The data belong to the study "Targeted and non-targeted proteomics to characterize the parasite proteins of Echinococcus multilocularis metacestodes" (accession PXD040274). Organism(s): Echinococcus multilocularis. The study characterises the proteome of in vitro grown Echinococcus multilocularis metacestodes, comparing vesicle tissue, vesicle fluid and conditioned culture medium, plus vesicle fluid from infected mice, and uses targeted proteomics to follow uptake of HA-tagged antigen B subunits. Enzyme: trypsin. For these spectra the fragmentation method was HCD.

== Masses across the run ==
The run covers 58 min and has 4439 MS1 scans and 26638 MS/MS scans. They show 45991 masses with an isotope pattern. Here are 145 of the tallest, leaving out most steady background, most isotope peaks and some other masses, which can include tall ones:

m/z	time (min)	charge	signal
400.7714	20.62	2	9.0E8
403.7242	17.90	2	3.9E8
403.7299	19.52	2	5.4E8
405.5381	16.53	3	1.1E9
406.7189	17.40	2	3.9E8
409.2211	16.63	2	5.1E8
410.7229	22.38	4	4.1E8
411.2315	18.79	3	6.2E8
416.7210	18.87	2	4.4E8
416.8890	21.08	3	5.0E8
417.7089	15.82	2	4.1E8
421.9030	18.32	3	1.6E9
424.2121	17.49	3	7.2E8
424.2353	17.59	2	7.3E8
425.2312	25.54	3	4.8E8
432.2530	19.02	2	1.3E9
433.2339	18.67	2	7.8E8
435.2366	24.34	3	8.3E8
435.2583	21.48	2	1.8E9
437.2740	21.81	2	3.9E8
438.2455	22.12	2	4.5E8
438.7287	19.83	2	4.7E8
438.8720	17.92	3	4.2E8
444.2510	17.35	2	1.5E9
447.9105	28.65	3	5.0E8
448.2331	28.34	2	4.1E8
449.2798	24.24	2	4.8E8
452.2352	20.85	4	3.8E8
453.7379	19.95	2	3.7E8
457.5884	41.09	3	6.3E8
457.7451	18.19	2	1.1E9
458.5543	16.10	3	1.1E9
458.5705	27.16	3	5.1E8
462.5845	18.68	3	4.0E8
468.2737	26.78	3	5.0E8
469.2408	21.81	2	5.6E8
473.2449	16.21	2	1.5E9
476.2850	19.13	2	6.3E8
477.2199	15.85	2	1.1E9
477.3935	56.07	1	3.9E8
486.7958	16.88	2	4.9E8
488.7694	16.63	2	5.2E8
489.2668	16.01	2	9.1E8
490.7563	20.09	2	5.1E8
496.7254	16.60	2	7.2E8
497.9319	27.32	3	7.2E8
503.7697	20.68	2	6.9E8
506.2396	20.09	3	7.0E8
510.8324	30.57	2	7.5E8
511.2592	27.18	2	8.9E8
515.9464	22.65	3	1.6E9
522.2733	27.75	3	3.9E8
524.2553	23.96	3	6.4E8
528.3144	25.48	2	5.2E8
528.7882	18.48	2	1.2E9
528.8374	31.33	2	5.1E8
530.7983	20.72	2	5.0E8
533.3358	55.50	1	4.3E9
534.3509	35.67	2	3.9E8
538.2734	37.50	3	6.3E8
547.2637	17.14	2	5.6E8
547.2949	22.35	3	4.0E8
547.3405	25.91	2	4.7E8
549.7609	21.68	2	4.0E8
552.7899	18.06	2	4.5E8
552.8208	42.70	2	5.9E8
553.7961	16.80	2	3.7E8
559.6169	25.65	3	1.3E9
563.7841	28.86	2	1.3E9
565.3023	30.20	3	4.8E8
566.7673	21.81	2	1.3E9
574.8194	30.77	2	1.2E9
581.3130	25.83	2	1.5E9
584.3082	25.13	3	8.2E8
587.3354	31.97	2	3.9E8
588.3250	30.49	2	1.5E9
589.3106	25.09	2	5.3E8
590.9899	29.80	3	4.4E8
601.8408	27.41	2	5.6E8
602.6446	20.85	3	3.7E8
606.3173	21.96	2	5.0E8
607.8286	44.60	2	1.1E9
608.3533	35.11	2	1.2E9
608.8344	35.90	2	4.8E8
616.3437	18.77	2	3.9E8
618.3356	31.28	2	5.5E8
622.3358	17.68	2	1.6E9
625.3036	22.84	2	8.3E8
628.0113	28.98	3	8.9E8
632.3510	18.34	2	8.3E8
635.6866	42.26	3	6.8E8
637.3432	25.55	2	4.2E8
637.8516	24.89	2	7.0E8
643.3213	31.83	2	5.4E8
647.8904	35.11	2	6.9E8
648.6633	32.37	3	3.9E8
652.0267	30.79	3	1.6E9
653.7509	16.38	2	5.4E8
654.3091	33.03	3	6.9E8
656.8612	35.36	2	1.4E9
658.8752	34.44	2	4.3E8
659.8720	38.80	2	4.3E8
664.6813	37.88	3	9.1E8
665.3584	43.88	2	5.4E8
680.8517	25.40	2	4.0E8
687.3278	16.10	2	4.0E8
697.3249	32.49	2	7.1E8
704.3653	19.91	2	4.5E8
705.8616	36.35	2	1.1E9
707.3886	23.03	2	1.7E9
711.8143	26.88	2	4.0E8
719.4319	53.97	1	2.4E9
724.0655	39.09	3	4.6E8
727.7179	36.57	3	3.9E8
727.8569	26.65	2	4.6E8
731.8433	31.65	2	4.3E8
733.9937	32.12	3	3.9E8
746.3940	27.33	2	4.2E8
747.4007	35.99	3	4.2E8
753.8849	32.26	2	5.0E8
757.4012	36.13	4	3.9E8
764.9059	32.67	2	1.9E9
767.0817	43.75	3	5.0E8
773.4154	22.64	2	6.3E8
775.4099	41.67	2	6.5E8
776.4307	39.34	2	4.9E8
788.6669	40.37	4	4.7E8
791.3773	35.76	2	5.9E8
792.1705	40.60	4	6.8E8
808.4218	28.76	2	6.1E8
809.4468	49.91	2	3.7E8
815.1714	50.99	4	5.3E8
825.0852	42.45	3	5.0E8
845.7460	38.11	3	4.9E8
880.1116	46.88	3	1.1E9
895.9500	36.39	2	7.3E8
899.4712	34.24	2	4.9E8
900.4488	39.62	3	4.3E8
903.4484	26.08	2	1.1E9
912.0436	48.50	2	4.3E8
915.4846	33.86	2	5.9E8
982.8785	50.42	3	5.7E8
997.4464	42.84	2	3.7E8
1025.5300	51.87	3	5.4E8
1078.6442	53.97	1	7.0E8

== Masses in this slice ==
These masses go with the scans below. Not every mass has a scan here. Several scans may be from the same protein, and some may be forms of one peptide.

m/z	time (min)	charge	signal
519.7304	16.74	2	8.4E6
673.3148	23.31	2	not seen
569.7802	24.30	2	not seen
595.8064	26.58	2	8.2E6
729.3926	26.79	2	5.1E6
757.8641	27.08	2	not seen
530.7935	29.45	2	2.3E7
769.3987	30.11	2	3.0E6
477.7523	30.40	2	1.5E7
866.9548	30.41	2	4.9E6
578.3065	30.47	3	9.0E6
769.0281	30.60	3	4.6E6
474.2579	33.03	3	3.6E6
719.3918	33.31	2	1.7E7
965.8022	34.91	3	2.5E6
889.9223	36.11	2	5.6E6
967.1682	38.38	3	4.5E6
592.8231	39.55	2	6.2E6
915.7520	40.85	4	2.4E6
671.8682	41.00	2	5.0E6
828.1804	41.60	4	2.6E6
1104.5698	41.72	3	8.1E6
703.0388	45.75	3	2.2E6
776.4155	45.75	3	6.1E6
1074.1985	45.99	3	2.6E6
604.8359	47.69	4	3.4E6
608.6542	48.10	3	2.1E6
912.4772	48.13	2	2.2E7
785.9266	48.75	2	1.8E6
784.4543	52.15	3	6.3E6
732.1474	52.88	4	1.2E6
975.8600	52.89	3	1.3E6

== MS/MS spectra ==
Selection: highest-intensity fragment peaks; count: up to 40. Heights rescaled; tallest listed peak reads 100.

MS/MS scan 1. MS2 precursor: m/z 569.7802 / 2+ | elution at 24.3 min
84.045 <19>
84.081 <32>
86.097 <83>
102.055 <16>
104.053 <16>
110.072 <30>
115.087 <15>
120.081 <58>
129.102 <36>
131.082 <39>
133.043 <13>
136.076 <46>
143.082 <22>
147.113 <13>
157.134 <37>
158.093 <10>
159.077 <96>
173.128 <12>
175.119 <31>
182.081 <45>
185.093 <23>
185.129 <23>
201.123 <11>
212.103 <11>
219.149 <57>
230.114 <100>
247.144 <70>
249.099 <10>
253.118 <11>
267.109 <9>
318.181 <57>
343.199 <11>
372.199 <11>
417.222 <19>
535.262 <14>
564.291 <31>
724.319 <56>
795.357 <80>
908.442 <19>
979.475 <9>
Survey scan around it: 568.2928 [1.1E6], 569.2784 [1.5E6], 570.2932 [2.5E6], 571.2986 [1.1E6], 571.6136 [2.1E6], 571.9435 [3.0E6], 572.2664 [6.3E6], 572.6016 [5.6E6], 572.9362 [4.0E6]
Peaks accounted for:
230.114  b3
159.077  b2
86.097  L/I immonium
795.357  y7
120.081  F immonium
724.319  y6
131.082  a2
157.134  int(AL-CO)
564.291  y5
175.119  y1
185.129  int(AL)
143.082  int(AA)
908.442  y8
417.222  y4
115.087  int(AA-CO)
133.043  C(cam) immonium
343.199  b4
212.103  b3-H2O
158.093  y1-NH3
979.475  y9
Suggested sequence: SAALAC[Carbamidomethyl]FANGR with an M+1 precursor - high, 99%

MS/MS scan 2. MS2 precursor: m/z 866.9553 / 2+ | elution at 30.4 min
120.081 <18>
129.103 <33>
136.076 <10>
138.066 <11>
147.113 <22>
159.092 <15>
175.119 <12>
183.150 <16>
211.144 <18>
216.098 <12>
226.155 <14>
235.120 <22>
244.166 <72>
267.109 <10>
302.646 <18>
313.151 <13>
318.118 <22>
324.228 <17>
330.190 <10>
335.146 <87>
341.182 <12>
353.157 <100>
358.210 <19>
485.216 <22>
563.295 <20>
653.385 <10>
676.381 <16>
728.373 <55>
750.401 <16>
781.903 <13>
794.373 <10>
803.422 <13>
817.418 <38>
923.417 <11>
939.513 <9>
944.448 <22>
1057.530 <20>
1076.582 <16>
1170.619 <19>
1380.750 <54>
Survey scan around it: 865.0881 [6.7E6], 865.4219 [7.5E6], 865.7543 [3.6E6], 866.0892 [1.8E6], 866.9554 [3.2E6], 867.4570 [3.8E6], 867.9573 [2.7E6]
Peaks accounted for:
353.157  b3
335.146  b3-H2O
244.166  y2
728.373  y6
1380.750  y12
129.103  y1-H2O
147.113  y1
235.120  int(HP)
944.448  y8
485.216  int(PSWN)
1057.530  y9
563.295  b5
358.210  y3
1170.619  y10
211.144  int(PI)
324.228  int(PIL)
750.401  y13-H2O++
676.381  b6
183.150  int(PI-CO)
159.092  W immonium
226.155  y2-H2O
341.182  y3-NH3
216.098  b2
653.385  int(PILLSE)
Suggested sequence: SQHPILLSEPSWNPK - high, 99%

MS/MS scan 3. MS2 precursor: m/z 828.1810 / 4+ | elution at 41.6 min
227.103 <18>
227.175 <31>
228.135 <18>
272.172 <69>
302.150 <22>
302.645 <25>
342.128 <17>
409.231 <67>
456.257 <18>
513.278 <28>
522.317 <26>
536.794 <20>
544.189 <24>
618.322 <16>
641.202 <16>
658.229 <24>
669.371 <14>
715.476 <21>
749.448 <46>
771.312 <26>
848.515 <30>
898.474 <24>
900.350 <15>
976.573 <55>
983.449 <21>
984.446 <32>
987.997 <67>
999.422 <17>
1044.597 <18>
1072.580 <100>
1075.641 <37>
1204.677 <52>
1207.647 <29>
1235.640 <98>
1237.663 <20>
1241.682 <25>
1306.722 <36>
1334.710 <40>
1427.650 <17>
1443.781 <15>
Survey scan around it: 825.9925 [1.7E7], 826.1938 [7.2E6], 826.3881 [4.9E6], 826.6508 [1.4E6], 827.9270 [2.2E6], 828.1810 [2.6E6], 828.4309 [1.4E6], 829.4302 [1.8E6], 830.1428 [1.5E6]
Peaks accounted for:
1072.580  b10
1235.640  b11
272.172  y2
409.231  y3
987.997  y17++
976.573  y8
1204.677  y10
749.448  y6
1334.710  b12
1075.641  y9
1306.722  a12
227.175  int(LI)
848.515  y7
1207.647  a11
522.317  y4
658.229  int(PEDSDN)
544.189  int(PEDSD)
536.794  b10++
228.135  int(NI)
227.103  int(PE)
342.128  int(PED)
618.322  b11++
Suggested sequence: SLSLERPFAAYVPEDSDNIEVQVNLIHPR with an M+1 precursor - fairly high, 90%

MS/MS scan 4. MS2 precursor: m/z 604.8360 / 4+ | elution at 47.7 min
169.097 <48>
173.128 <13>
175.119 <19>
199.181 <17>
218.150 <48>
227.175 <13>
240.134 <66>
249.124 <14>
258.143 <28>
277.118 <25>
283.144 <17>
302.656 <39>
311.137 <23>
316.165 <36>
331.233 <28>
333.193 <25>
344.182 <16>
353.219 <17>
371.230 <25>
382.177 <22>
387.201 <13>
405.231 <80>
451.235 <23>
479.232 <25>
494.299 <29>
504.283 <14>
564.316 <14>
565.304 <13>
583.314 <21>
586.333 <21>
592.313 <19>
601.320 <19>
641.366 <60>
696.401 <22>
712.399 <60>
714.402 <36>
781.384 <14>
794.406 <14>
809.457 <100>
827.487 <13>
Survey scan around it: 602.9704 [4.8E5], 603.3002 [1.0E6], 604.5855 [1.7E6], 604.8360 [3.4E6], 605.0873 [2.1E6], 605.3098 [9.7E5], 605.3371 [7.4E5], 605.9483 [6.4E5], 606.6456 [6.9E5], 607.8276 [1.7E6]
Peaks accounted for:
809.457  y7
405.231  y7++
240.134  b2-H2O
641.366  y5
712.399  y6
169.097  int(PA)
218.150  y2
714.402  b6
316.165  int(PAF)
494.299  y4
331.233  y3
258.143  b2
371.230  b3
479.232  int(PAFY)
277.118  int(FE)
311.137  int(FY)
696.401  b6-H2O
382.177  int(AFY)
583.314  b5-H2O
592.313  int(PAFYL)
601.320  b5
199.181  int(IL-CO)
283.144  int(FY-CO)
353.219  b3-H2O
344.182  int(LTE)
504.283  int(KFEV)
249.124  int(FE-CO)
827.487  b7
227.175  int(IL)
Suggested sequence: EKLTEILFEKFEVPAFYLAK with an M+1 precursor - high, 99%

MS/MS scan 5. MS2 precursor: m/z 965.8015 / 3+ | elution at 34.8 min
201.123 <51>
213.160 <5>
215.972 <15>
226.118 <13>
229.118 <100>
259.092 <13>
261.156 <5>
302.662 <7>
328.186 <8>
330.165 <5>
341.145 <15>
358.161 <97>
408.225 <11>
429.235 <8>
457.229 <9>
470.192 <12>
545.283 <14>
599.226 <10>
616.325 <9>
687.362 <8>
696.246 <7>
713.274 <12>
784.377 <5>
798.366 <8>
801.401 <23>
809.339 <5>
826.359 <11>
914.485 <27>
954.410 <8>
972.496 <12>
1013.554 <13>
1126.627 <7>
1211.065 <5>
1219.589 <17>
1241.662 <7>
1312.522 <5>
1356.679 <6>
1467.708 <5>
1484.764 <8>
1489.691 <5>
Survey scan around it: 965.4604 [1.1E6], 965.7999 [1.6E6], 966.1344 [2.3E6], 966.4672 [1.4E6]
Peaks accounted for:
229.118  b2
358.161  b3
201.123  a2
914.485  y8
801.401  y7
1219.589  y21++
341.145  int(PQD)
545.283  y4
259.092  int(EE)
226.118  int(PQ)
1013.554  y9
713.274  int(PQDEEN)
470.192  int(PQDE)
408.225  y3
616.325  y5
457.229  b4
687.362  y6
429.235  a4
328.186  int(DLV)
1484.764  y13
1241.662  y11
1126.627  y10
1356.679  y12
1211.065  y21-NH3++
784.377  y7-NH3
261.156  y2
213.160  int(LV)
330.165  a3
1467.708  y13-NH3
Suggested sequence: VEEVPQDEENLQQDDLVINAAHFNK with an M+1 precursor - high, 99%

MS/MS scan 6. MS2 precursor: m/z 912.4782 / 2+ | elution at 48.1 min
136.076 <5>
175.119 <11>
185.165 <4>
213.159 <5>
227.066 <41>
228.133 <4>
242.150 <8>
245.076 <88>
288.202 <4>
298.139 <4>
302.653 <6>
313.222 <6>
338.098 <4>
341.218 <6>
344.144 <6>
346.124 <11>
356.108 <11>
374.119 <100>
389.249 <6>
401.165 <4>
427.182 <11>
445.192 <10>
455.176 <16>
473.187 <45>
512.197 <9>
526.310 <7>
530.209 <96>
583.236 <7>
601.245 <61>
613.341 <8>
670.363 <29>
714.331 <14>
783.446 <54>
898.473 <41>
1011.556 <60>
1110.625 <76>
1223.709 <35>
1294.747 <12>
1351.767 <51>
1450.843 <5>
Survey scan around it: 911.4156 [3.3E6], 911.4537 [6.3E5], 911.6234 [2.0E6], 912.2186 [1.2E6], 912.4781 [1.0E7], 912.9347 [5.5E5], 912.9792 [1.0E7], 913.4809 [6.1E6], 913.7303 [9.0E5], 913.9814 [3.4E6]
Peaks accounted for:
374.119  b3
530.209  b5
245.076  b2
1110.625  y10
601.245  b6
1011.556  y9
783.446  y7
1351.767  y13
473.187  b4
898.473  y8
227.066  b2-H2O
1223.709  y11
670.363  y6
455.176  b4-H2O
714.331  b7
1294.747  y12
356.108  b3-H2O
346.124  a3
175.119  y1
445.192  a4
512.197  b5-H2O
242.150  int(GAI)
613.341  y5
583.236  b6-H2O
526.310  y4
344.144  int(DEV)
389.249  y3
341.218  int(VGAI)
213.159  int(IV)
1450.843  y14
185.165  int(IV-CO)
288.202  y2
228.133  int(VGA)
401.165  int(DEVG)
Suggested sequence: [Acetyl]-SDEVGAIVLDLGSHTLR - high, 99%

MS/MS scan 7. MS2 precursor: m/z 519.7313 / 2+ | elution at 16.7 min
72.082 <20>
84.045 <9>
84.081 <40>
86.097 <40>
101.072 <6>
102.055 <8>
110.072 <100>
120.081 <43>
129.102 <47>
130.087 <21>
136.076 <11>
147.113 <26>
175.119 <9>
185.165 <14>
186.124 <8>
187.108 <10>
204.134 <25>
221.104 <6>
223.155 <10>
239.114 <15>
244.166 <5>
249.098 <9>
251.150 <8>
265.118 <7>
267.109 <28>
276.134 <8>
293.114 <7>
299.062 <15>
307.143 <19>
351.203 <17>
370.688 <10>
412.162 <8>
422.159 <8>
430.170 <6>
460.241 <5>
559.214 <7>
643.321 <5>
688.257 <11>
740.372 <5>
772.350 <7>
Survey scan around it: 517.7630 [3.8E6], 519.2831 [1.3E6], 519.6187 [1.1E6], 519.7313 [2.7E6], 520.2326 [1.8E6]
Peaks accounted for:
110.072  H immonium
129.102  y1-H2O
120.081  F immonium
84.081  K-NH3 immonium
267.109  b2
147.113  y1
204.134  y2
130.087  y1-NH3
351.203  y3
239.114  a2
136.076  Y immonium
688.257  b5
187.108  y2-NH3
84.045  E-H2O immonium
249.098  b2-H2O
186.124  y2-H2O
412.162  b3-H2O
102.055  E immonium
772.350  y6
559.214  b4
293.114  int(EY)
265.118  int(EY-CO)
430.170  b3
Suggested sequence: HEYEEFGK - high, 99%

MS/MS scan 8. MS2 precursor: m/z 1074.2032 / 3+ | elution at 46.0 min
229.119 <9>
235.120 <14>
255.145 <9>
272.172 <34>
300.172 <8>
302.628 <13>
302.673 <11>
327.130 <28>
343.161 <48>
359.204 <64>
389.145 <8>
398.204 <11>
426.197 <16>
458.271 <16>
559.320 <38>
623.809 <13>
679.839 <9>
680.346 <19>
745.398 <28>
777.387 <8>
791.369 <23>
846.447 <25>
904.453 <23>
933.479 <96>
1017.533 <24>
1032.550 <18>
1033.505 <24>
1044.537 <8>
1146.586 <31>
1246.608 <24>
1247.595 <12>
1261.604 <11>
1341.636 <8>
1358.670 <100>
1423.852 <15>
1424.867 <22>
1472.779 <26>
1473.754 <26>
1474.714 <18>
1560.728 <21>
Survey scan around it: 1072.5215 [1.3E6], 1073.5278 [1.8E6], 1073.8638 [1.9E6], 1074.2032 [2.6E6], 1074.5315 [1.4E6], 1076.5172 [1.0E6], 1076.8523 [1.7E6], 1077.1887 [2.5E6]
Peaks accounted for:
1358.670  y12
933.479  y8
359.204  y3
343.161  b3
559.320  y5
272.172  y2
1146.586  y10
745.398  y6
327.130  int(PDN)
1472.779  b14
846.447  y7
1246.608  b12
1560.728  y14
680.346  b13++
1032.550  y9
458.271  y4
426.197  int(PDNV)
235.120  int(PH)
623.809  b12++
1261.604  y11
229.119  int(VE)
679.839  y12++
255.145  y2-NH3
777.387  b7
389.145  int(WSD)
300.172  int(LW)
1341.636  y12-NH3
1044.537  b10
Suggested sequence: NVEIPHSGPLSDLLWSDPDNVSTWTVSPR with an M+2 precursor - high, 99%

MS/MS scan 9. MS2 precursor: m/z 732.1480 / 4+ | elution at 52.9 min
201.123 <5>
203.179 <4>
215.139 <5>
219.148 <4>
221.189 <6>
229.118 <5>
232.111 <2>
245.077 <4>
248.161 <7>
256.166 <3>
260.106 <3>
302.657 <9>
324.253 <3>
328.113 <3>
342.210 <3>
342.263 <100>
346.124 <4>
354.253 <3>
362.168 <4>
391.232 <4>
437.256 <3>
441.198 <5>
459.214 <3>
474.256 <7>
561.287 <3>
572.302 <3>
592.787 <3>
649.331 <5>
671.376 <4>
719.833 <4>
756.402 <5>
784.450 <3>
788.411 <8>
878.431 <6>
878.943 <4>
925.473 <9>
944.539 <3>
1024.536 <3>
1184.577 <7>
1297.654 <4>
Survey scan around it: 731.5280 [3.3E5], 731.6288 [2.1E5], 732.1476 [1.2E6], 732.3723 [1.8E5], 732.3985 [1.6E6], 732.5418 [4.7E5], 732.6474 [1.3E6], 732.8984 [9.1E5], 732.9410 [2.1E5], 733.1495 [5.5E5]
Peaks accounted for:
925.473  y9
788.411  y8
474.256  y4
248.161  y2
1184.577  y11
878.431  y16++
649.331  y12++
756.402  y14++
229.118  y4-NH3++
362.168  b3
671.376  b6-H2O
1297.654  y12
219.148  a2
346.124  int(DET)
256.166  int(IAA)
944.539  b9
592.787  y11++
328.113  int(DET-H2O)
1024.536  y10
784.450  b7-H2O
561.287  y5
Suggested sequence: VFDLLTIAALIDETILC[Carbamidomethyl]VHGGLSPETK - fairly high, 90%

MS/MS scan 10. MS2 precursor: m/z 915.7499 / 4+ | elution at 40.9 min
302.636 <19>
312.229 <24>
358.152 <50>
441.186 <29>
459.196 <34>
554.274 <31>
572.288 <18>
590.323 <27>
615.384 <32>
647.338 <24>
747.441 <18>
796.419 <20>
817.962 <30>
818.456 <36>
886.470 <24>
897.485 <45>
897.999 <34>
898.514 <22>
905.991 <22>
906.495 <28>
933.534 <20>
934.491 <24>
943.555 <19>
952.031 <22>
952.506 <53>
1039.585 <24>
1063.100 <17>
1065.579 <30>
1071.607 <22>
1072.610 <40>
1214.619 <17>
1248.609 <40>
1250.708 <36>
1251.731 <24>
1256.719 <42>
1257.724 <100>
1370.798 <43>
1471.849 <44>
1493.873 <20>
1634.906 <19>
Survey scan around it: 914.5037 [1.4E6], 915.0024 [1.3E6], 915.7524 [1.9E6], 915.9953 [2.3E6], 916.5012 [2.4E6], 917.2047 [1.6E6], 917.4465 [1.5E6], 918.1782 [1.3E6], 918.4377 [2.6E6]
Peaks accounted for:
952.506  b8
1065.579  b9
906.495  b25+++
590.323  b10++
934.491  b8-H2O
647.338  b11++
1039.585  y10
1493.873  y14
933.534  y18++
1634.906  y31-H2O++
747.441  y14++
1063.100  y21++
Suggested sequence: QLMHLETVLNNIQTSAASTIPTKKPQAASLLDPK with an M+1 precursor - medium, 75% / QLMHLETVLNNIQ[Deamidated]TSAASTIPTKKPQAASLLDPK - very low, 10% / none of these - very low, 15%
The extra dalton could be deamidation or an isotope peak.

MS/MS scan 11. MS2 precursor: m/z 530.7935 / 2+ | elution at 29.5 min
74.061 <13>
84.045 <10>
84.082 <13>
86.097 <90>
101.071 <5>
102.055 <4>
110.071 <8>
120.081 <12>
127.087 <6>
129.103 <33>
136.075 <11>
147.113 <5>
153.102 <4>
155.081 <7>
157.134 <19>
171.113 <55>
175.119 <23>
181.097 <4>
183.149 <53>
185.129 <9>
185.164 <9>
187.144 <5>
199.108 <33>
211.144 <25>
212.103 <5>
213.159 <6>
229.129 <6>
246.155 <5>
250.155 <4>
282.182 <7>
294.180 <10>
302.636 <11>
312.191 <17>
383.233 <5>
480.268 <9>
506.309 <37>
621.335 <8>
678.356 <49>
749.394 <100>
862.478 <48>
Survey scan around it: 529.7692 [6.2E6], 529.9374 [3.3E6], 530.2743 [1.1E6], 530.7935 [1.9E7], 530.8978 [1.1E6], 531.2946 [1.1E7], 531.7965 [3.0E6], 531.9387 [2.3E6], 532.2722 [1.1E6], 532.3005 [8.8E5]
Peaks accounted for:
749.394  y7
86.097  L/I immonium
171.113  a2
183.149  int(PL-CO)
678.356  y6
862.478  y8
506.309  y4
199.108  b2
211.144  int(PL)
175.119  y1
157.134  int(LA-CO)
312.191  b3
74.061  a1
120.081  F immonium
294.180  b3-H2O
185.129  int(LA)
480.268  y9++
621.335  y5
282.182  int(PLA)
229.129  y2-NH3
246.155  y2
383.233  b4
181.097  b2-H2O
Suggested sequence: TPLAGDFIAR - high, 99%

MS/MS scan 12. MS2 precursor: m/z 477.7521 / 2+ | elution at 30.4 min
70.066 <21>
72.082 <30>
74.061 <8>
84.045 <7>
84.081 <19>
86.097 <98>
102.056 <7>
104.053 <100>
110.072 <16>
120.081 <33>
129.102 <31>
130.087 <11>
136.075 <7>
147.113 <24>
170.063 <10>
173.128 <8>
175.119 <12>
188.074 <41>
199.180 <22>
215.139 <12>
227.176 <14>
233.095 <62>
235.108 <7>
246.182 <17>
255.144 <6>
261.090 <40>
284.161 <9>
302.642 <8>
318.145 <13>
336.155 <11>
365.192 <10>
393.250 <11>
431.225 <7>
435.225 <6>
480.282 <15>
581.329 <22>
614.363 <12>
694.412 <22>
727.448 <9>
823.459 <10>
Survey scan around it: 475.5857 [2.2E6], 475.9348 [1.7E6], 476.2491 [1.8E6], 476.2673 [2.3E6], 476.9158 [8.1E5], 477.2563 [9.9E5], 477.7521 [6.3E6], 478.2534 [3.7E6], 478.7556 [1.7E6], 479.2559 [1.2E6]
Peaks accounted for:
104.053  M immonium
86.097  L/I immonium
233.095  a2
261.090  b2
120.081  F immonium
129.102  y1-H2O
72.082  V immonium
147.113  y1
694.412  y6
581.329  y5
84.081  K-NH3 immonium
246.182  y2
480.282  y4
318.145  int(TSF-H2O)
215.139  int(IT)
130.087  y1-NH3
393.250  y3
336.155  int(TSF)
823.459  y7
74.061  T immonium
102.056  E immonium
84.045  E-H2O immonium
235.108  int(SF)
435.225  int(TSFV)
Suggested sequence: MEITSFVK - high, 99%

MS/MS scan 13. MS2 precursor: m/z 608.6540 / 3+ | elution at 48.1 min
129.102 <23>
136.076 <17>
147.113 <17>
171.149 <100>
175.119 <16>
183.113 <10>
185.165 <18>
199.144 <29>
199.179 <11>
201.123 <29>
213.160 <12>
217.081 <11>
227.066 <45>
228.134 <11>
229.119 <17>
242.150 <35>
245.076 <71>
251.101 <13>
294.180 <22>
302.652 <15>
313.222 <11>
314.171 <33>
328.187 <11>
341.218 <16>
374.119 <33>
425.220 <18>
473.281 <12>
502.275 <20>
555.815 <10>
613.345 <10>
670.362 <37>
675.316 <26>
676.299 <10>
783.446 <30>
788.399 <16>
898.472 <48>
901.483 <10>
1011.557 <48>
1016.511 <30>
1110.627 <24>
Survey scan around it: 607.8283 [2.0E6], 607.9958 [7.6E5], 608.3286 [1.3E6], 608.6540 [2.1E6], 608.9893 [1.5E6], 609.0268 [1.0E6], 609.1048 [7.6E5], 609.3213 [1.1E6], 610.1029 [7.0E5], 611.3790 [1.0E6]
Same neutral mass as scan 6, at another charge and at about the same time. The peaks in common include that scan's b3, y1, y5, y6, y7, y8, y9 and y10.
Peaks accounted for:
245.076  b2
898.472  y8
1011.557  y9
227.066  b2-H2O
670.362  y6
242.150  int(GAI)
374.119  b3
783.446  y7
1110.627  y10
341.218  int(VGAI)
175.119  y1
328.187  int(VLD)
228.134  int(VGA)
217.081  a2
555.815  y10++
613.345  y5
Suggested sequence: [Acetyl]-SDEVGAIVLDLGSHTLR - high, 99%
Probable co-eluting peptide: VVDLISYMFK, charge 2, m/z 607.83; its peaks: y1 147.113, b2 199.144, y2 294.180, b3 314.171, y3 425.220, y5 675.316, y6 788.399, y7 901.483, y8 1016.511

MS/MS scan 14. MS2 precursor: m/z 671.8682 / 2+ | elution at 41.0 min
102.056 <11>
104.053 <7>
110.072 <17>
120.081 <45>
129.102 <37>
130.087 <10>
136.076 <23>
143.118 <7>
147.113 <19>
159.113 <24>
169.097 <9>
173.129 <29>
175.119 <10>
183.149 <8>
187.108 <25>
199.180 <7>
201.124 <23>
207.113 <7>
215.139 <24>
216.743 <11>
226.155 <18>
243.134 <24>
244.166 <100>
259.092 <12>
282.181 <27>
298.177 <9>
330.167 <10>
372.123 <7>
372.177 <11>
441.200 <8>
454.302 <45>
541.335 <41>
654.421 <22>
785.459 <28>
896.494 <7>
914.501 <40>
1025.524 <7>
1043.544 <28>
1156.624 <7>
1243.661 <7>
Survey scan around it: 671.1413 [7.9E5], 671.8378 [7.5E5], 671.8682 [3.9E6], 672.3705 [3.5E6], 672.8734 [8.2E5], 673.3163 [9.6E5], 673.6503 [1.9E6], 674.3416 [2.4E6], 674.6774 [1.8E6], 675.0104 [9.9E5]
Peaks accounted for:
244.166  y2
454.302  y4
541.335  y5
914.501  y8
129.102  y1-H2O
173.129  int(SL-CO)
785.459  y7
1043.544  y9
282.181  b3-H2O
187.108  b2
215.139  int(LE-CO)
243.134  int(LE)
159.113  a2
201.124  int(SL)
654.421  y6
147.113  y1
226.155  y2-H2O
259.092  int(EE)
102.056  E immonium
372.177  int(LEE)
130.087  y1-NH3
330.167  int(SLE)
298.177  int(LSP)
169.097  b2-H2O
1243.661  y11
104.053  M immonium
896.494  y8-H2O
1025.524  y9-H2O
1156.624  y10
Suggested sequence: VSLEEMLSPLPK - high, 99%

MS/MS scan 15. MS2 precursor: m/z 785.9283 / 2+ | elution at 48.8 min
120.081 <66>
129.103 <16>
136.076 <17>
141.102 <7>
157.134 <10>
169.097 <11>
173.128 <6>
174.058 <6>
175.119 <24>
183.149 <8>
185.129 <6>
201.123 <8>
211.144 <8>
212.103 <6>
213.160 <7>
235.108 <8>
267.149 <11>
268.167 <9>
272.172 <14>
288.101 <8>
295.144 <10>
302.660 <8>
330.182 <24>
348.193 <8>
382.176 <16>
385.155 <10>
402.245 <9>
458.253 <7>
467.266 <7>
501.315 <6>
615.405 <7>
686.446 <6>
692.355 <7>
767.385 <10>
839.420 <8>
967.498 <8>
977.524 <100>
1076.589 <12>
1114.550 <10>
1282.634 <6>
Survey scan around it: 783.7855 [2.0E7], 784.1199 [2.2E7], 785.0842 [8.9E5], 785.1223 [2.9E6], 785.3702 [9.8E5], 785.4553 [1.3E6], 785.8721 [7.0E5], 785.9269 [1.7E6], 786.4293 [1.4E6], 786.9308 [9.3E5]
Peaks accounted for:
977.524  y8
120.081  F immonium
330.182  b3-H2O
175.119  y1
136.076  Y immonium
382.176  int(SFF)
1076.589  y9
267.149  int(FF-CO)
767.385  y6
295.144  int(FF)
268.167  int(PLG)
201.123  b2
235.108  int(SF)
211.144  int(PL)
183.149  int(PL-CO)
348.193  b3
173.128  a2
Suggested sequence: LSFFVPLGIYMQR - high, 99%

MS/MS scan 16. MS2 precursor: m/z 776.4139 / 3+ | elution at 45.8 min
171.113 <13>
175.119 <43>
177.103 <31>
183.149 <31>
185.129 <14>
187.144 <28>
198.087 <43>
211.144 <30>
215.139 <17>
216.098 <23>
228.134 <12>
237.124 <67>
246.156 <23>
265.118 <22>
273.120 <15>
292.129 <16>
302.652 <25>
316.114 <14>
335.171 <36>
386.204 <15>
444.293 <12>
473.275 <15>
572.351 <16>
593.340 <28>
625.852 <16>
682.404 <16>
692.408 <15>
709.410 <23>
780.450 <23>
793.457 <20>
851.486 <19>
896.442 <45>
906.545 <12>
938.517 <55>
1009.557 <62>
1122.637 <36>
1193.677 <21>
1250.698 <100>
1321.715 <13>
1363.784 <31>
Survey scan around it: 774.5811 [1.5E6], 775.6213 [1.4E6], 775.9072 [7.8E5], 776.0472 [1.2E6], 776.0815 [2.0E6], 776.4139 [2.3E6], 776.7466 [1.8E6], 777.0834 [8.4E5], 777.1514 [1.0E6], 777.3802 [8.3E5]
Peaks accounted for:
1250.698  y13
1009.557  y10
938.517  y9
175.119  y1
198.087  b3-H2O
1122.637  y11
1363.784  y14
709.410  y6
216.098  b3
780.450  y7
1193.677  y12
851.486  y8
292.129  int(SGF)
572.351  y5
625.852  y13++
273.120  int(SAN)
386.204  int(SANL)
185.129  int(AL)
171.113  int(IG)
444.293  y4
228.134  int(NL)
Suggested sequence: ASGFSGASANLIGALASAAHQGLVR with an M+1 precursor - high, 98%

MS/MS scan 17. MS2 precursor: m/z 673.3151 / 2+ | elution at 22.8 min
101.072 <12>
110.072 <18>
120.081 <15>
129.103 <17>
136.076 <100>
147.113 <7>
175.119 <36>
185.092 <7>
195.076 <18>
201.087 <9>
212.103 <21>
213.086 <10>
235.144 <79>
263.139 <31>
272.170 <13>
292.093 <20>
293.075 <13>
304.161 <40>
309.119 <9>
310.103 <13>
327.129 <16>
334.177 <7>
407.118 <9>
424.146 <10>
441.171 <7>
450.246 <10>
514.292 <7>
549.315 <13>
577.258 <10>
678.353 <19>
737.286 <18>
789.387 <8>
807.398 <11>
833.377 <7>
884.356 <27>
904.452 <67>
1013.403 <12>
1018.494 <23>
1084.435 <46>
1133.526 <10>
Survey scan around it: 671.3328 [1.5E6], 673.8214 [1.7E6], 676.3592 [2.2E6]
Peaks accounted for:
904.452  y7
175.119  y1
1018.494  y8
212.103  b2
678.353  y5
195.076  b2-NH3
327.129  b3
120.081  F immonium
310.103  b3-NH3
549.315  y4
101.072  Q immonium
807.398  y6
424.146  b4-NH3
450.246  y3
1133.526  y9
309.119  b3-H2O
789.387  y6-H2O
441.171  b4
Suggested sequence: NPDNPEEVQFR with an M+1 precursor - high, 99%

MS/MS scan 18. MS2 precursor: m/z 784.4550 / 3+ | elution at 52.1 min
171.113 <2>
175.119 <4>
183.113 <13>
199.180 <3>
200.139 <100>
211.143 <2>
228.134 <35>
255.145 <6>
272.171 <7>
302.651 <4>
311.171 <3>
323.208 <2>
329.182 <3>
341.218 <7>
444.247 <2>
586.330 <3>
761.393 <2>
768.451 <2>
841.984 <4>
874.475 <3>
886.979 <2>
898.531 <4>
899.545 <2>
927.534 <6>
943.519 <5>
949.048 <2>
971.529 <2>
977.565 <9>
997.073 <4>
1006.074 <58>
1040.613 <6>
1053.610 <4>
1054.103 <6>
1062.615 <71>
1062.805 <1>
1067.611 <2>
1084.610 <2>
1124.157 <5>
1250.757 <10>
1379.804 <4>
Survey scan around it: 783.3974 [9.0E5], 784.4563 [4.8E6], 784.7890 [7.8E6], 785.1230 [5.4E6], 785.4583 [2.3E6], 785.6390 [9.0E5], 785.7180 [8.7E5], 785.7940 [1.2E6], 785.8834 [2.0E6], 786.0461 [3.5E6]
Peaks accounted for: no assignments
Suggested sequence: none found

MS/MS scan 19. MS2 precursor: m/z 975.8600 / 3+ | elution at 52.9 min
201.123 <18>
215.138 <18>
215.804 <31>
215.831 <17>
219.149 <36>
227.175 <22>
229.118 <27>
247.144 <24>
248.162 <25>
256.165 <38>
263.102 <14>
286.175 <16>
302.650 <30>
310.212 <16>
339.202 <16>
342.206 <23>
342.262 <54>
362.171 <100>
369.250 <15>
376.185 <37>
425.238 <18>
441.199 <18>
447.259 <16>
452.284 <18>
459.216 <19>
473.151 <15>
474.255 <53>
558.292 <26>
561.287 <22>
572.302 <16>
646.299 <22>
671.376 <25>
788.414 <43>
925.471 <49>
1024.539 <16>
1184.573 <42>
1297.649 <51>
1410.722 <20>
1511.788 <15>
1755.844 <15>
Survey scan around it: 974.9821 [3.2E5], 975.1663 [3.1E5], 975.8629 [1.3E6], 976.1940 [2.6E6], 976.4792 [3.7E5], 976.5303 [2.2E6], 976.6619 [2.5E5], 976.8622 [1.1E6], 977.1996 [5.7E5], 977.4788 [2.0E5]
The same neutral mass as scan 9, in a different charge state and at about the same time. Recurring here: that scan's y2, y4, y5, y8, y9, y10, y11 and y12.
Peaks accounted for:
362.171  b3
474.255  y4
1297.649  y12
925.471  y9
788.414  y8
1184.573  y11
256.165  int(IAA)
376.185  int(FDL)
219.149  a2
229.118  y4-NH3++
248.162  y2
671.376  b6-H2O
247.144  b2
561.287  y5
227.175  int(LL)
201.123  int(LS)
215.138  int(LT)
286.175  int(TIA)
1024.539  y10
1755.844  y16
369.250  int(IAAL)
1511.788  y14
263.102  int(FD)
Suggested sequence: VFDLLTIAALIDETILC[Carbamidomethyl]VHGGLSPETK - high, 98%

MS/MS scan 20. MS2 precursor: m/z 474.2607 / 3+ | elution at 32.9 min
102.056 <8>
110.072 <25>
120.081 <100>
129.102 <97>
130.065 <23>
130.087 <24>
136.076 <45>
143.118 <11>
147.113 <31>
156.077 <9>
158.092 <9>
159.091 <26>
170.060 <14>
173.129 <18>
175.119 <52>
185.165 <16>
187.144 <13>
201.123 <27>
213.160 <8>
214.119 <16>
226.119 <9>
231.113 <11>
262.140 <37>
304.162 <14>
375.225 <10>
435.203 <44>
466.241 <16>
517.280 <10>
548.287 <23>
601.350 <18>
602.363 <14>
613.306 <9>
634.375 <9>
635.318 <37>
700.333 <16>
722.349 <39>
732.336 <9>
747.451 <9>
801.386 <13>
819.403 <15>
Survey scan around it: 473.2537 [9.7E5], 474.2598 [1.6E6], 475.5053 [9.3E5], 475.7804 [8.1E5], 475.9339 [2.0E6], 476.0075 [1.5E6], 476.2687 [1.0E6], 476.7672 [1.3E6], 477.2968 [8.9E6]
Peaks accounted for:
120.081  F immonium
175.119  y1
435.203  y3
722.349  y6
635.318  y5
548.287  y4
819.403  y7
304.162  y2
602.363  b5
801.386  y7-H2O
158.092  y1-NH3
102.056  E immonium
Suggested sequence: LKVNFPSSLMER - high, 98%

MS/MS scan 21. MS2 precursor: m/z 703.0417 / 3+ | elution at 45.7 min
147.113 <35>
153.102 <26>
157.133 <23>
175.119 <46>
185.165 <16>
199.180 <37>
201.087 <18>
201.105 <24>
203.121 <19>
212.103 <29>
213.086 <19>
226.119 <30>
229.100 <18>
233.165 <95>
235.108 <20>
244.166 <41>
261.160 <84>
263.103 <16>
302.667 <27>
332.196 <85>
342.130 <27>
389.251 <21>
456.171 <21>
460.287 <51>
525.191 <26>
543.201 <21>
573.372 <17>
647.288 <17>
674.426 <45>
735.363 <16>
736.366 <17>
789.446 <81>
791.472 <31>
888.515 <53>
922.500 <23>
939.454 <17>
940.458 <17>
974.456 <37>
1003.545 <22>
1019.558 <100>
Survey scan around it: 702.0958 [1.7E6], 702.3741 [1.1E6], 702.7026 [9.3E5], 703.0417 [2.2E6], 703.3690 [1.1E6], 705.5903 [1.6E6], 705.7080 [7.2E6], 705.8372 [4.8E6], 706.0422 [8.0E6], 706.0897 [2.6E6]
Peaks accounted for:
1019.558  y9
233.165  a2
332.196  b3
261.160  b2
789.446  y7
888.515  y8
460.287  y4
175.119  y1
674.426  y6
342.130  int(PDE)
456.171  int(PDEN)
543.201  int(PDENS)
389.251  y3
213.086  int(PD)
573.372  y5
Suggested sequence: FIAIPDENSVMVDTIALTR with an M+2 precursor - high, 98%

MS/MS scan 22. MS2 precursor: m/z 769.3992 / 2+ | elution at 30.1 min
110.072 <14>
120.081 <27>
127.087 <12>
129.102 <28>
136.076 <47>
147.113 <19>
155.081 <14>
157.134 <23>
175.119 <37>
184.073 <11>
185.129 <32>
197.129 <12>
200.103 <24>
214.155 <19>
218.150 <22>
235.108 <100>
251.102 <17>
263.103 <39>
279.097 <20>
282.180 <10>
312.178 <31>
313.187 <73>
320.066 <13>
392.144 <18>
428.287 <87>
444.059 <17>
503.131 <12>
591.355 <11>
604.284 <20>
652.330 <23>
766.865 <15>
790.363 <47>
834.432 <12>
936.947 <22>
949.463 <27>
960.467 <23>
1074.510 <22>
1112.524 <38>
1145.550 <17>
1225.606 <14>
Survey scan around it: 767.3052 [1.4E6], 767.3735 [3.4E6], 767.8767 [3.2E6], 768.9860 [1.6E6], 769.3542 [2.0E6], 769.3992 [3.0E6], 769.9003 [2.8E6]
Peaks accounted for:
428.287  y4
313.187  b3
136.076  Y immonium
1112.524  y9
185.129  b2
129.102  y1-H2O
949.463  y8
157.134  a2
218.150  y2
147.113  y1
1225.606  y10
834.432  y7
591.355  y5
282.180  int(PLA)
Suggested sequence: IAQIYDENYPLAK - high, 99%
Probable co-eluting peptide: DFEANGIWYEHR, charge 2, m/z 768.85; its peaks: y1 175.119, b2 263.103, y2 312.178, b3 392.144, y4 604.284, y5 790.363, y7 960.467, y8 1074.510, y9 1145.550

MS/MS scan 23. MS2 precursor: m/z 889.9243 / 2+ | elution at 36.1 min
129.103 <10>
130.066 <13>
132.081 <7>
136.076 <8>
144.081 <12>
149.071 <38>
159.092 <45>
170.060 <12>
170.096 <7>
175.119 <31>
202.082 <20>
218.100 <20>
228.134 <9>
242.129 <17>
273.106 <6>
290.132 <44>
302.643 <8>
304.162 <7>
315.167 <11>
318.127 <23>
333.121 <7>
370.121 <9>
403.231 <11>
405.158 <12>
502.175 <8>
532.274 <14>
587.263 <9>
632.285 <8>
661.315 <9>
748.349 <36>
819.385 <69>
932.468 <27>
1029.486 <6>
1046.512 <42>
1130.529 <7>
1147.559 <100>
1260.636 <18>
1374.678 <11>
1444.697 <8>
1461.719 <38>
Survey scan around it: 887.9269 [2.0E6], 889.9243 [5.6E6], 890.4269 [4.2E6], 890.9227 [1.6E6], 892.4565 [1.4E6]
Peaks accounted for:
1147.559  y10
819.385  y7
159.092  W immonium
290.132  a2
1046.512  y9
1461.719  y13
748.349  y6
175.119  y1
932.468  y8
318.127  b2
202.082  int(SN)
1260.636  y11
532.274  y4
405.158  b3
1374.678  y12
403.231  y3
315.167  int(SNI)
228.134  int(NI)
661.315  y5
1444.697  y13-NH3
632.285  b5
502.175  b4-NH3
1130.529  y10-NH3
304.162  y2
333.121  int(MSN)
1029.486  y9-NH3
Suggested sequence: WMSNITNLASEEVER - high, 99%

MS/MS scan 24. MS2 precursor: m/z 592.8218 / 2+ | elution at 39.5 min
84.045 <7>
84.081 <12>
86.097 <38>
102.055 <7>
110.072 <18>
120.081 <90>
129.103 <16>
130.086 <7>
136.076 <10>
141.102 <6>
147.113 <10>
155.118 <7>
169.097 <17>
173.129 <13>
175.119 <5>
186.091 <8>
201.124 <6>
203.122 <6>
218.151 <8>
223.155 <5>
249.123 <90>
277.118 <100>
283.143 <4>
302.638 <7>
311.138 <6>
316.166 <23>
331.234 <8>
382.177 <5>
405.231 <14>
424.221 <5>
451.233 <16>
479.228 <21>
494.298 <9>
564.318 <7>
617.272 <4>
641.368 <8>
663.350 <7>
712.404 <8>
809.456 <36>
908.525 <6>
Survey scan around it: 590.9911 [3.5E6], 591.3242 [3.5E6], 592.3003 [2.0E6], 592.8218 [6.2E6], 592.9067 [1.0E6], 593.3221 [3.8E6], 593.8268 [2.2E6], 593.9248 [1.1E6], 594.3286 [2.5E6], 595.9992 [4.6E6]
Peaks accounted for:
277.118  b2
120.081  F immonium
249.123  a2
86.097  L/I immonium
809.456  y7
316.166  int(PAF)
479.228  int(PAFY)
169.097  int(PA)
129.103  y1-H2O
405.231  y7++
84.081  K-NH3 immonium
147.113  y1
136.076  Y immonium
494.298  y4
641.368  y5
712.404  y6
331.234  y3
218.151  y2
84.045  E-H2O immonium
663.350  int(PAFYLA)
102.055  E immonium
130.086  y1-NH3
311.138  int(FY)
201.124  y2-NH3
908.525  y8
141.102  int(PA-CO)
382.177  int(AFY)
424.221  int(FYL)
283.143  int(FY-CO)
Suggested sequence: FEVPAFYLAK - high, 99%

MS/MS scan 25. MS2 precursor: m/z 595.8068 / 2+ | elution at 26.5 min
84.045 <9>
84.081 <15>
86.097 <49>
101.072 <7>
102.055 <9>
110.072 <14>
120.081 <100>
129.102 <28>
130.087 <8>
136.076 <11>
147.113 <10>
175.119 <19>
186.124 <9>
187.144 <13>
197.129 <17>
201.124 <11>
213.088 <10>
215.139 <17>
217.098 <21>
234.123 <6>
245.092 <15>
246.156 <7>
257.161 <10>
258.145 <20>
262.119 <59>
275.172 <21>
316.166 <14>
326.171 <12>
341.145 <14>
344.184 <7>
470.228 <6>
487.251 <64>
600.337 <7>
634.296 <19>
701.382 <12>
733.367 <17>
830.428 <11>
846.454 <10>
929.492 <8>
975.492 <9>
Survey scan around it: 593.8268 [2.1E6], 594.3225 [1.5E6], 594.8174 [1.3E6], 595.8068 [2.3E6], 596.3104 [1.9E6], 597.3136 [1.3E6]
Peaks accounted for:
120.081  F immonium
487.251  y4
262.119  b2
86.097  L/I immonium
129.102  y1-H2O
275.172  y2
258.145  y2-NH3
197.129  int(TL-H2O)
215.139  int(TL)
84.081  K-NH3 immonium
245.092  b2-NH3
341.145  int(PDQ)
187.144  int(TL-CO)
701.382  y6
326.171  int(LPD)
830.428  y7
147.113  y1
213.088  int(PD)
257.161  y2-H2O
102.055  E immonium
84.045  E-H2O immonium
130.087  y1-NH3
929.492  y8
600.337  y5
344.184  int(ETL)
101.072  Q immonium
234.123  a2
470.228  y4-NH3
Suggested sequence: FNVETLPDQK - high, 99%

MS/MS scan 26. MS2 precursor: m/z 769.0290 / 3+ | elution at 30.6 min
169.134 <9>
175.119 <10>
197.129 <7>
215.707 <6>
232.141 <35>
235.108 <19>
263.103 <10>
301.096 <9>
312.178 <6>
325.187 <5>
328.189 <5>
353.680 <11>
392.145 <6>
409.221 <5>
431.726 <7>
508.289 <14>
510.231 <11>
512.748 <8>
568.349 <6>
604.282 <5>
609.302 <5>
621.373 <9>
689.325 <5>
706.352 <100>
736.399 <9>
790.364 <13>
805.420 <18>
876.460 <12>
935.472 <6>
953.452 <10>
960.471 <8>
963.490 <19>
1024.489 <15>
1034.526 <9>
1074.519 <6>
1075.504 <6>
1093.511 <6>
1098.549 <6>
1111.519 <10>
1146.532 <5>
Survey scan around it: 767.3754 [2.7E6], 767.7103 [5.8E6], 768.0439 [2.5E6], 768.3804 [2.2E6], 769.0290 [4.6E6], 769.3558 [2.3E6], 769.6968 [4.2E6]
Peaks accounted for:
706.352  y6
232.141  y2
963.490  y9
805.420  y7
1024.489  b10
508.289  b5
876.460  y8
510.231  y4
353.680  y6++
175.119  y1
1111.519  b11
953.452  b9
1034.526  y10
621.373  b6
169.134  int(VP-CO)
736.399  b7
512.748  b10++
197.129  int(VP)
1075.504  y21-H2O++
1093.511  b11-H2O
328.189  int(VLD)
609.302  y5
409.221  b4
689.325  y6-NH3
Suggested sequence: HTGLVLDC[Carbamidomethyl]GASC[Carbamidomethyl]ASAVPVYDGR - high, 99%
Probable co-eluting peptide: DFEANGIWYEHR, charge 2, m/z 768.85; its peaks: b2 263.103, y2 312.178, b3 392.145, y4 604.282, y5 790.364, y7 960.471, y8 1074.519

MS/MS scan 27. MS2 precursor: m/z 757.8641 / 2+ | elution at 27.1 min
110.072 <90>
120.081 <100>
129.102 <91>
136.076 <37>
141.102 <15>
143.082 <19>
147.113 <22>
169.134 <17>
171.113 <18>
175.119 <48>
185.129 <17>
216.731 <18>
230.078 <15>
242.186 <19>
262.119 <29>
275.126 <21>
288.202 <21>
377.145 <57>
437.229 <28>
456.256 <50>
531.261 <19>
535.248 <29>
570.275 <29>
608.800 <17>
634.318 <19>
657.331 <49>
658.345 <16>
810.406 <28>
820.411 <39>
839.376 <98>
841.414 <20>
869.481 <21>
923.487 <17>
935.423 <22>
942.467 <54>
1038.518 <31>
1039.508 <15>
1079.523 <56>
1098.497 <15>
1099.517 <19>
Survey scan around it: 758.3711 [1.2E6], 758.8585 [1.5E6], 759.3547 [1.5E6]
Peaks accounted for:
120.081  F immonium
839.376  y8
110.072  H immonium
175.119  y1
570.275  y5
185.129  b2
658.345  b6-H2O
Suggested sequence: ALAC[Carbamidomethyl]FLPGDSGHNR - fairly high, 90%

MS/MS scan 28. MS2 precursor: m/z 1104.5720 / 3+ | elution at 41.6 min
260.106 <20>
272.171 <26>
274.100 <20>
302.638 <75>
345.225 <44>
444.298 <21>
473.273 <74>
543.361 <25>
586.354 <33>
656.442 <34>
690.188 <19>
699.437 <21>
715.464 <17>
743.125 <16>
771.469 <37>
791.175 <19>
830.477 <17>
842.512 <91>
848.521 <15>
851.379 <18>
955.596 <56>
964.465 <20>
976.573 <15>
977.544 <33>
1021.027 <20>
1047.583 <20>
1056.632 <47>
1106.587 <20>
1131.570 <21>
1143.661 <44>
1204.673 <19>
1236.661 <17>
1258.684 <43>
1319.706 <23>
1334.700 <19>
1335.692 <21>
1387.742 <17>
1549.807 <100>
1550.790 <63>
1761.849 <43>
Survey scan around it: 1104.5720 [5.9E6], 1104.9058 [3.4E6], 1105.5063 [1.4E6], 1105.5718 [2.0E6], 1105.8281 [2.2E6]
Peaks accounted for:
272.171  y2
1335.692  b12 isotope
1204.673  y10
1334.700  b12
848.521  y7
976.573  y8
Suggested sequence: SLSLERPFAAYVPEDSDNIEVQVNLIHPR with an M+3 precursor - low, 60% / none of these - low, 40%

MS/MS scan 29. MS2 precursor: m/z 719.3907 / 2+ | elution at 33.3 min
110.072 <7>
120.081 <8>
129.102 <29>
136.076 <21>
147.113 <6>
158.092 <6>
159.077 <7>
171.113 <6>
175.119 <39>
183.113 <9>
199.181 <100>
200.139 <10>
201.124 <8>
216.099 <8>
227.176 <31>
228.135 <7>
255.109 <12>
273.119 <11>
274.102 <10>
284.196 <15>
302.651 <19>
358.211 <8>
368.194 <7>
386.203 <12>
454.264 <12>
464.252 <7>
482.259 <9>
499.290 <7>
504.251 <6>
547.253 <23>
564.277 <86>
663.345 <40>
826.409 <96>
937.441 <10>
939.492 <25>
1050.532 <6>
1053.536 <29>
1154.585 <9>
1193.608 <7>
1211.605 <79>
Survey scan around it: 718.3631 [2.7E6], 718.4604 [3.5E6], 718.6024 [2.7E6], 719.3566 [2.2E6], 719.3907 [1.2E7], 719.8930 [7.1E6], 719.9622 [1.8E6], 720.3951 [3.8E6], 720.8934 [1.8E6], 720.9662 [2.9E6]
Peaks accounted for:
199.181  a2
826.409  y6
564.277  y4
1211.605  y10
663.345  y5
175.119  y1
227.176  b2
1053.536  y8
939.492  y7
547.253  y4-NH3
136.076  Y immonium
284.196  b3
386.203  int(IGTN)
255.109  int(GTN-H2O)
273.119  int(GTN)
200.139  int(NI-CO)
482.259  b5-NH3
1154.585  y9
216.099  int(TN)
159.077  int(GT)
499.290  b5
228.135  int(NI)
158.092  y1-NH3
171.113  int(IG)
Suggested sequence: IIGTNIYVPYER - high, 99%

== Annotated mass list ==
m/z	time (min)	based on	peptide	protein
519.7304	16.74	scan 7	HEYEEFGK	Actin 6a (A0A068Y1J2)
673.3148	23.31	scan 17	NPDNPEEVQFR with an M+1 precursor	Enhancer of mRNA decapping protein 4 (A0A068Y1V6)
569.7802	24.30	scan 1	SAALAC[Carbamidomethyl]FANGR with an M+1 precursor	Actin 6a (A0A068Y1J2)
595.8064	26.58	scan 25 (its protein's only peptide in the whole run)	FNVETLPDQK	RNA 3'-terminal phosphate cyclase (A0A068Y8U3) (rests on one peptide)
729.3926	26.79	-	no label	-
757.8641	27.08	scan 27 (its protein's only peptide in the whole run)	ALAC[Carbamidomethyl]FLPGDSGHNR	28S ribosomal protein S9 mitochondrial (A0A068Y2Q8) (rests on one peptide)
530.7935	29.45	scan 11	TPLAGDFIAR	Actin 6a (A0A068Y1J2)
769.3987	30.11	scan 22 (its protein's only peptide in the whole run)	IAQIYDENYPLAK	Ubiquitin carboxyl-terminal hydrolase 7 (A0A068YCW6) (rests on one peptide)
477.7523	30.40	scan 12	MEITSFVK	Actin 6a (A0A068Y1J2)
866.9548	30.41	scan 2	SQHPILLSEPSWNPK	Actin 6a (A0A068Y1J2)
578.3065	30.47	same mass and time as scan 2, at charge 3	SQHPILLSEPSWNPK	Actin 6a (A0A068Y1J2)
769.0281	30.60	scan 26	HTGLVLDC[Carbamidomethyl]GASC[Carbamidomethyl]ASAVPVYDGR	Actin 6a (A0A068Y1J2)
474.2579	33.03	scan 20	LKVNFPSSLMER	Actin 6a (A0A068Y1J2)
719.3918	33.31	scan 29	IIGTNIYVPYER	Actin 6a (A0A068Y1J2)
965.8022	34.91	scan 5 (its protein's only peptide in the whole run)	VEEVPQDEENLQQDDLVINAAHFNK with an M+1 precursor	Ubiquitin carboxyl-terminal hydrolase 7 (A0A068YCW6) (rests on one peptide)
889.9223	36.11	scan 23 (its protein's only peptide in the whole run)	WMSNITNLASEEVER	Ras protein Rab 10 (A0A068Y118) (rests on one peptide)
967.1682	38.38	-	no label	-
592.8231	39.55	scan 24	FEVPAFYLAK	Actin 6a (A0A068Y1J2)
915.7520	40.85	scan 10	QLMHLETVLNNIQTSAASTIPTKKPQAASLLDPK with an M+1 precursor (uncertain)	Enhancer of mRNA decapping protein 4 (A0A068Y1V6)
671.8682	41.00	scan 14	VSLEEMLSPLPK	Enhancer of mRNA decapping protein 4 (A0A068Y1V6)
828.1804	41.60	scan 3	SLSLERPFAAYVPEDSDNIEVQVNLIHPR with an M+1 precursor	Enhancer of mRNA decapping protein 4 (A0A068Y1V6)
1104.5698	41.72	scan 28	SLSLERPFAAYVPEDSDNIEVQVNLIHPR with an M+3 precursor (uncertain)	Enhancer of mRNA decapping protein 4 (A0A068Y1V6), if the peptide is right
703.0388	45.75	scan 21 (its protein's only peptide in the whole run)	FIAIPDENSVMVDTIALTR with an M+2 precursor	Ubiquitin carboxyl-terminal hydrolase 7 (A0A068YCW6) (rests on one peptide)
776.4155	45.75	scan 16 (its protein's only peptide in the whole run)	ASGFSGASANLIGALASAAHQGLVR with an M+1 precursor	Ubiquitin carboxyl-terminal hydrolase 7 (A0A068YCW6) (rests on one peptide)
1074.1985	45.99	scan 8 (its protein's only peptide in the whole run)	NVEIPHSGPLSDLLWSDPDNVSTWTVSPR with an M+2 precursor	Serine/threonine-protein phosphatase (A0A068YCL9) (rests on one peptide)
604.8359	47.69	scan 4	EKLTEILFEKFEVPAFYLAK with an M+1 precursor	Actin 6a (A0A068Y1J2)
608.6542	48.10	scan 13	[Acetyl]-SDEVGAIVLDLGSHTLR	Actin 6a (A0A068Y1J2)
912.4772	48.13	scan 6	[Acetyl]-SDEVGAIVLDLGSHTLR	Actin 6a (A0A068Y1J2)
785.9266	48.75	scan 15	LSFFVPLGIYMQR	Enhancer of mRNA decapping protein 4 (A0A068Y1V6)
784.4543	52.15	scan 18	no label	-
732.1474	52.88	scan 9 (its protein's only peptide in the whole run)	VFDLLTIAALIDETILC[Carbamidomethyl]VHGGLSPETK	Serine/threonine-protein phosphatase (A0A068YCL9) (rests on one peptide)
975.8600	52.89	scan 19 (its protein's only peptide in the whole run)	VFDLLTIAALIDETILC[Carbamidomethyl]VHGGLSPETK	Serine/threonine-protein phosphatase (A0A068YCL9) (rests on one peptide)

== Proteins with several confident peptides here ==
- Scans 1, 2, 4, 6, 7, 11, 12, 13, 20, 24, 26 and 29: 11 peptides of Actin 6a (EmuJ_001191400, A0A068Y1J2). These scans cover residues 2-18, 50-69, 96-110, 114-166, 175-184, 358-369 and 394-401 of its 409 residues.
- Scans 3, 10, 14, 15 and 17: 5 peptides of Enhancer of mRNA decapping protein 4 (A0A068Y1V6). These scans cover residues 168-178, 200-228, 235-247, 606-639 and 677-688 of its 1012 residues. Scan 28 may belong here too.
- Scans 5, 16, 21 and 22: 4 peptides of Ubiquitin carboxyl-terminal hydrolase 7 (EmuJ_000875300, A0A068YCW6). These scans cover residues 953-977, 1124-1136, 1158-1182 and 1234-1252 of its 1285 residues.
- Scans 8, 9 and 19: 2 peptides of Serine/threonine-protein phosphatase (EmuJ_000763800, A0A068YCL9). These scans cover residues 145-171 and 182-210 of its 305 residues.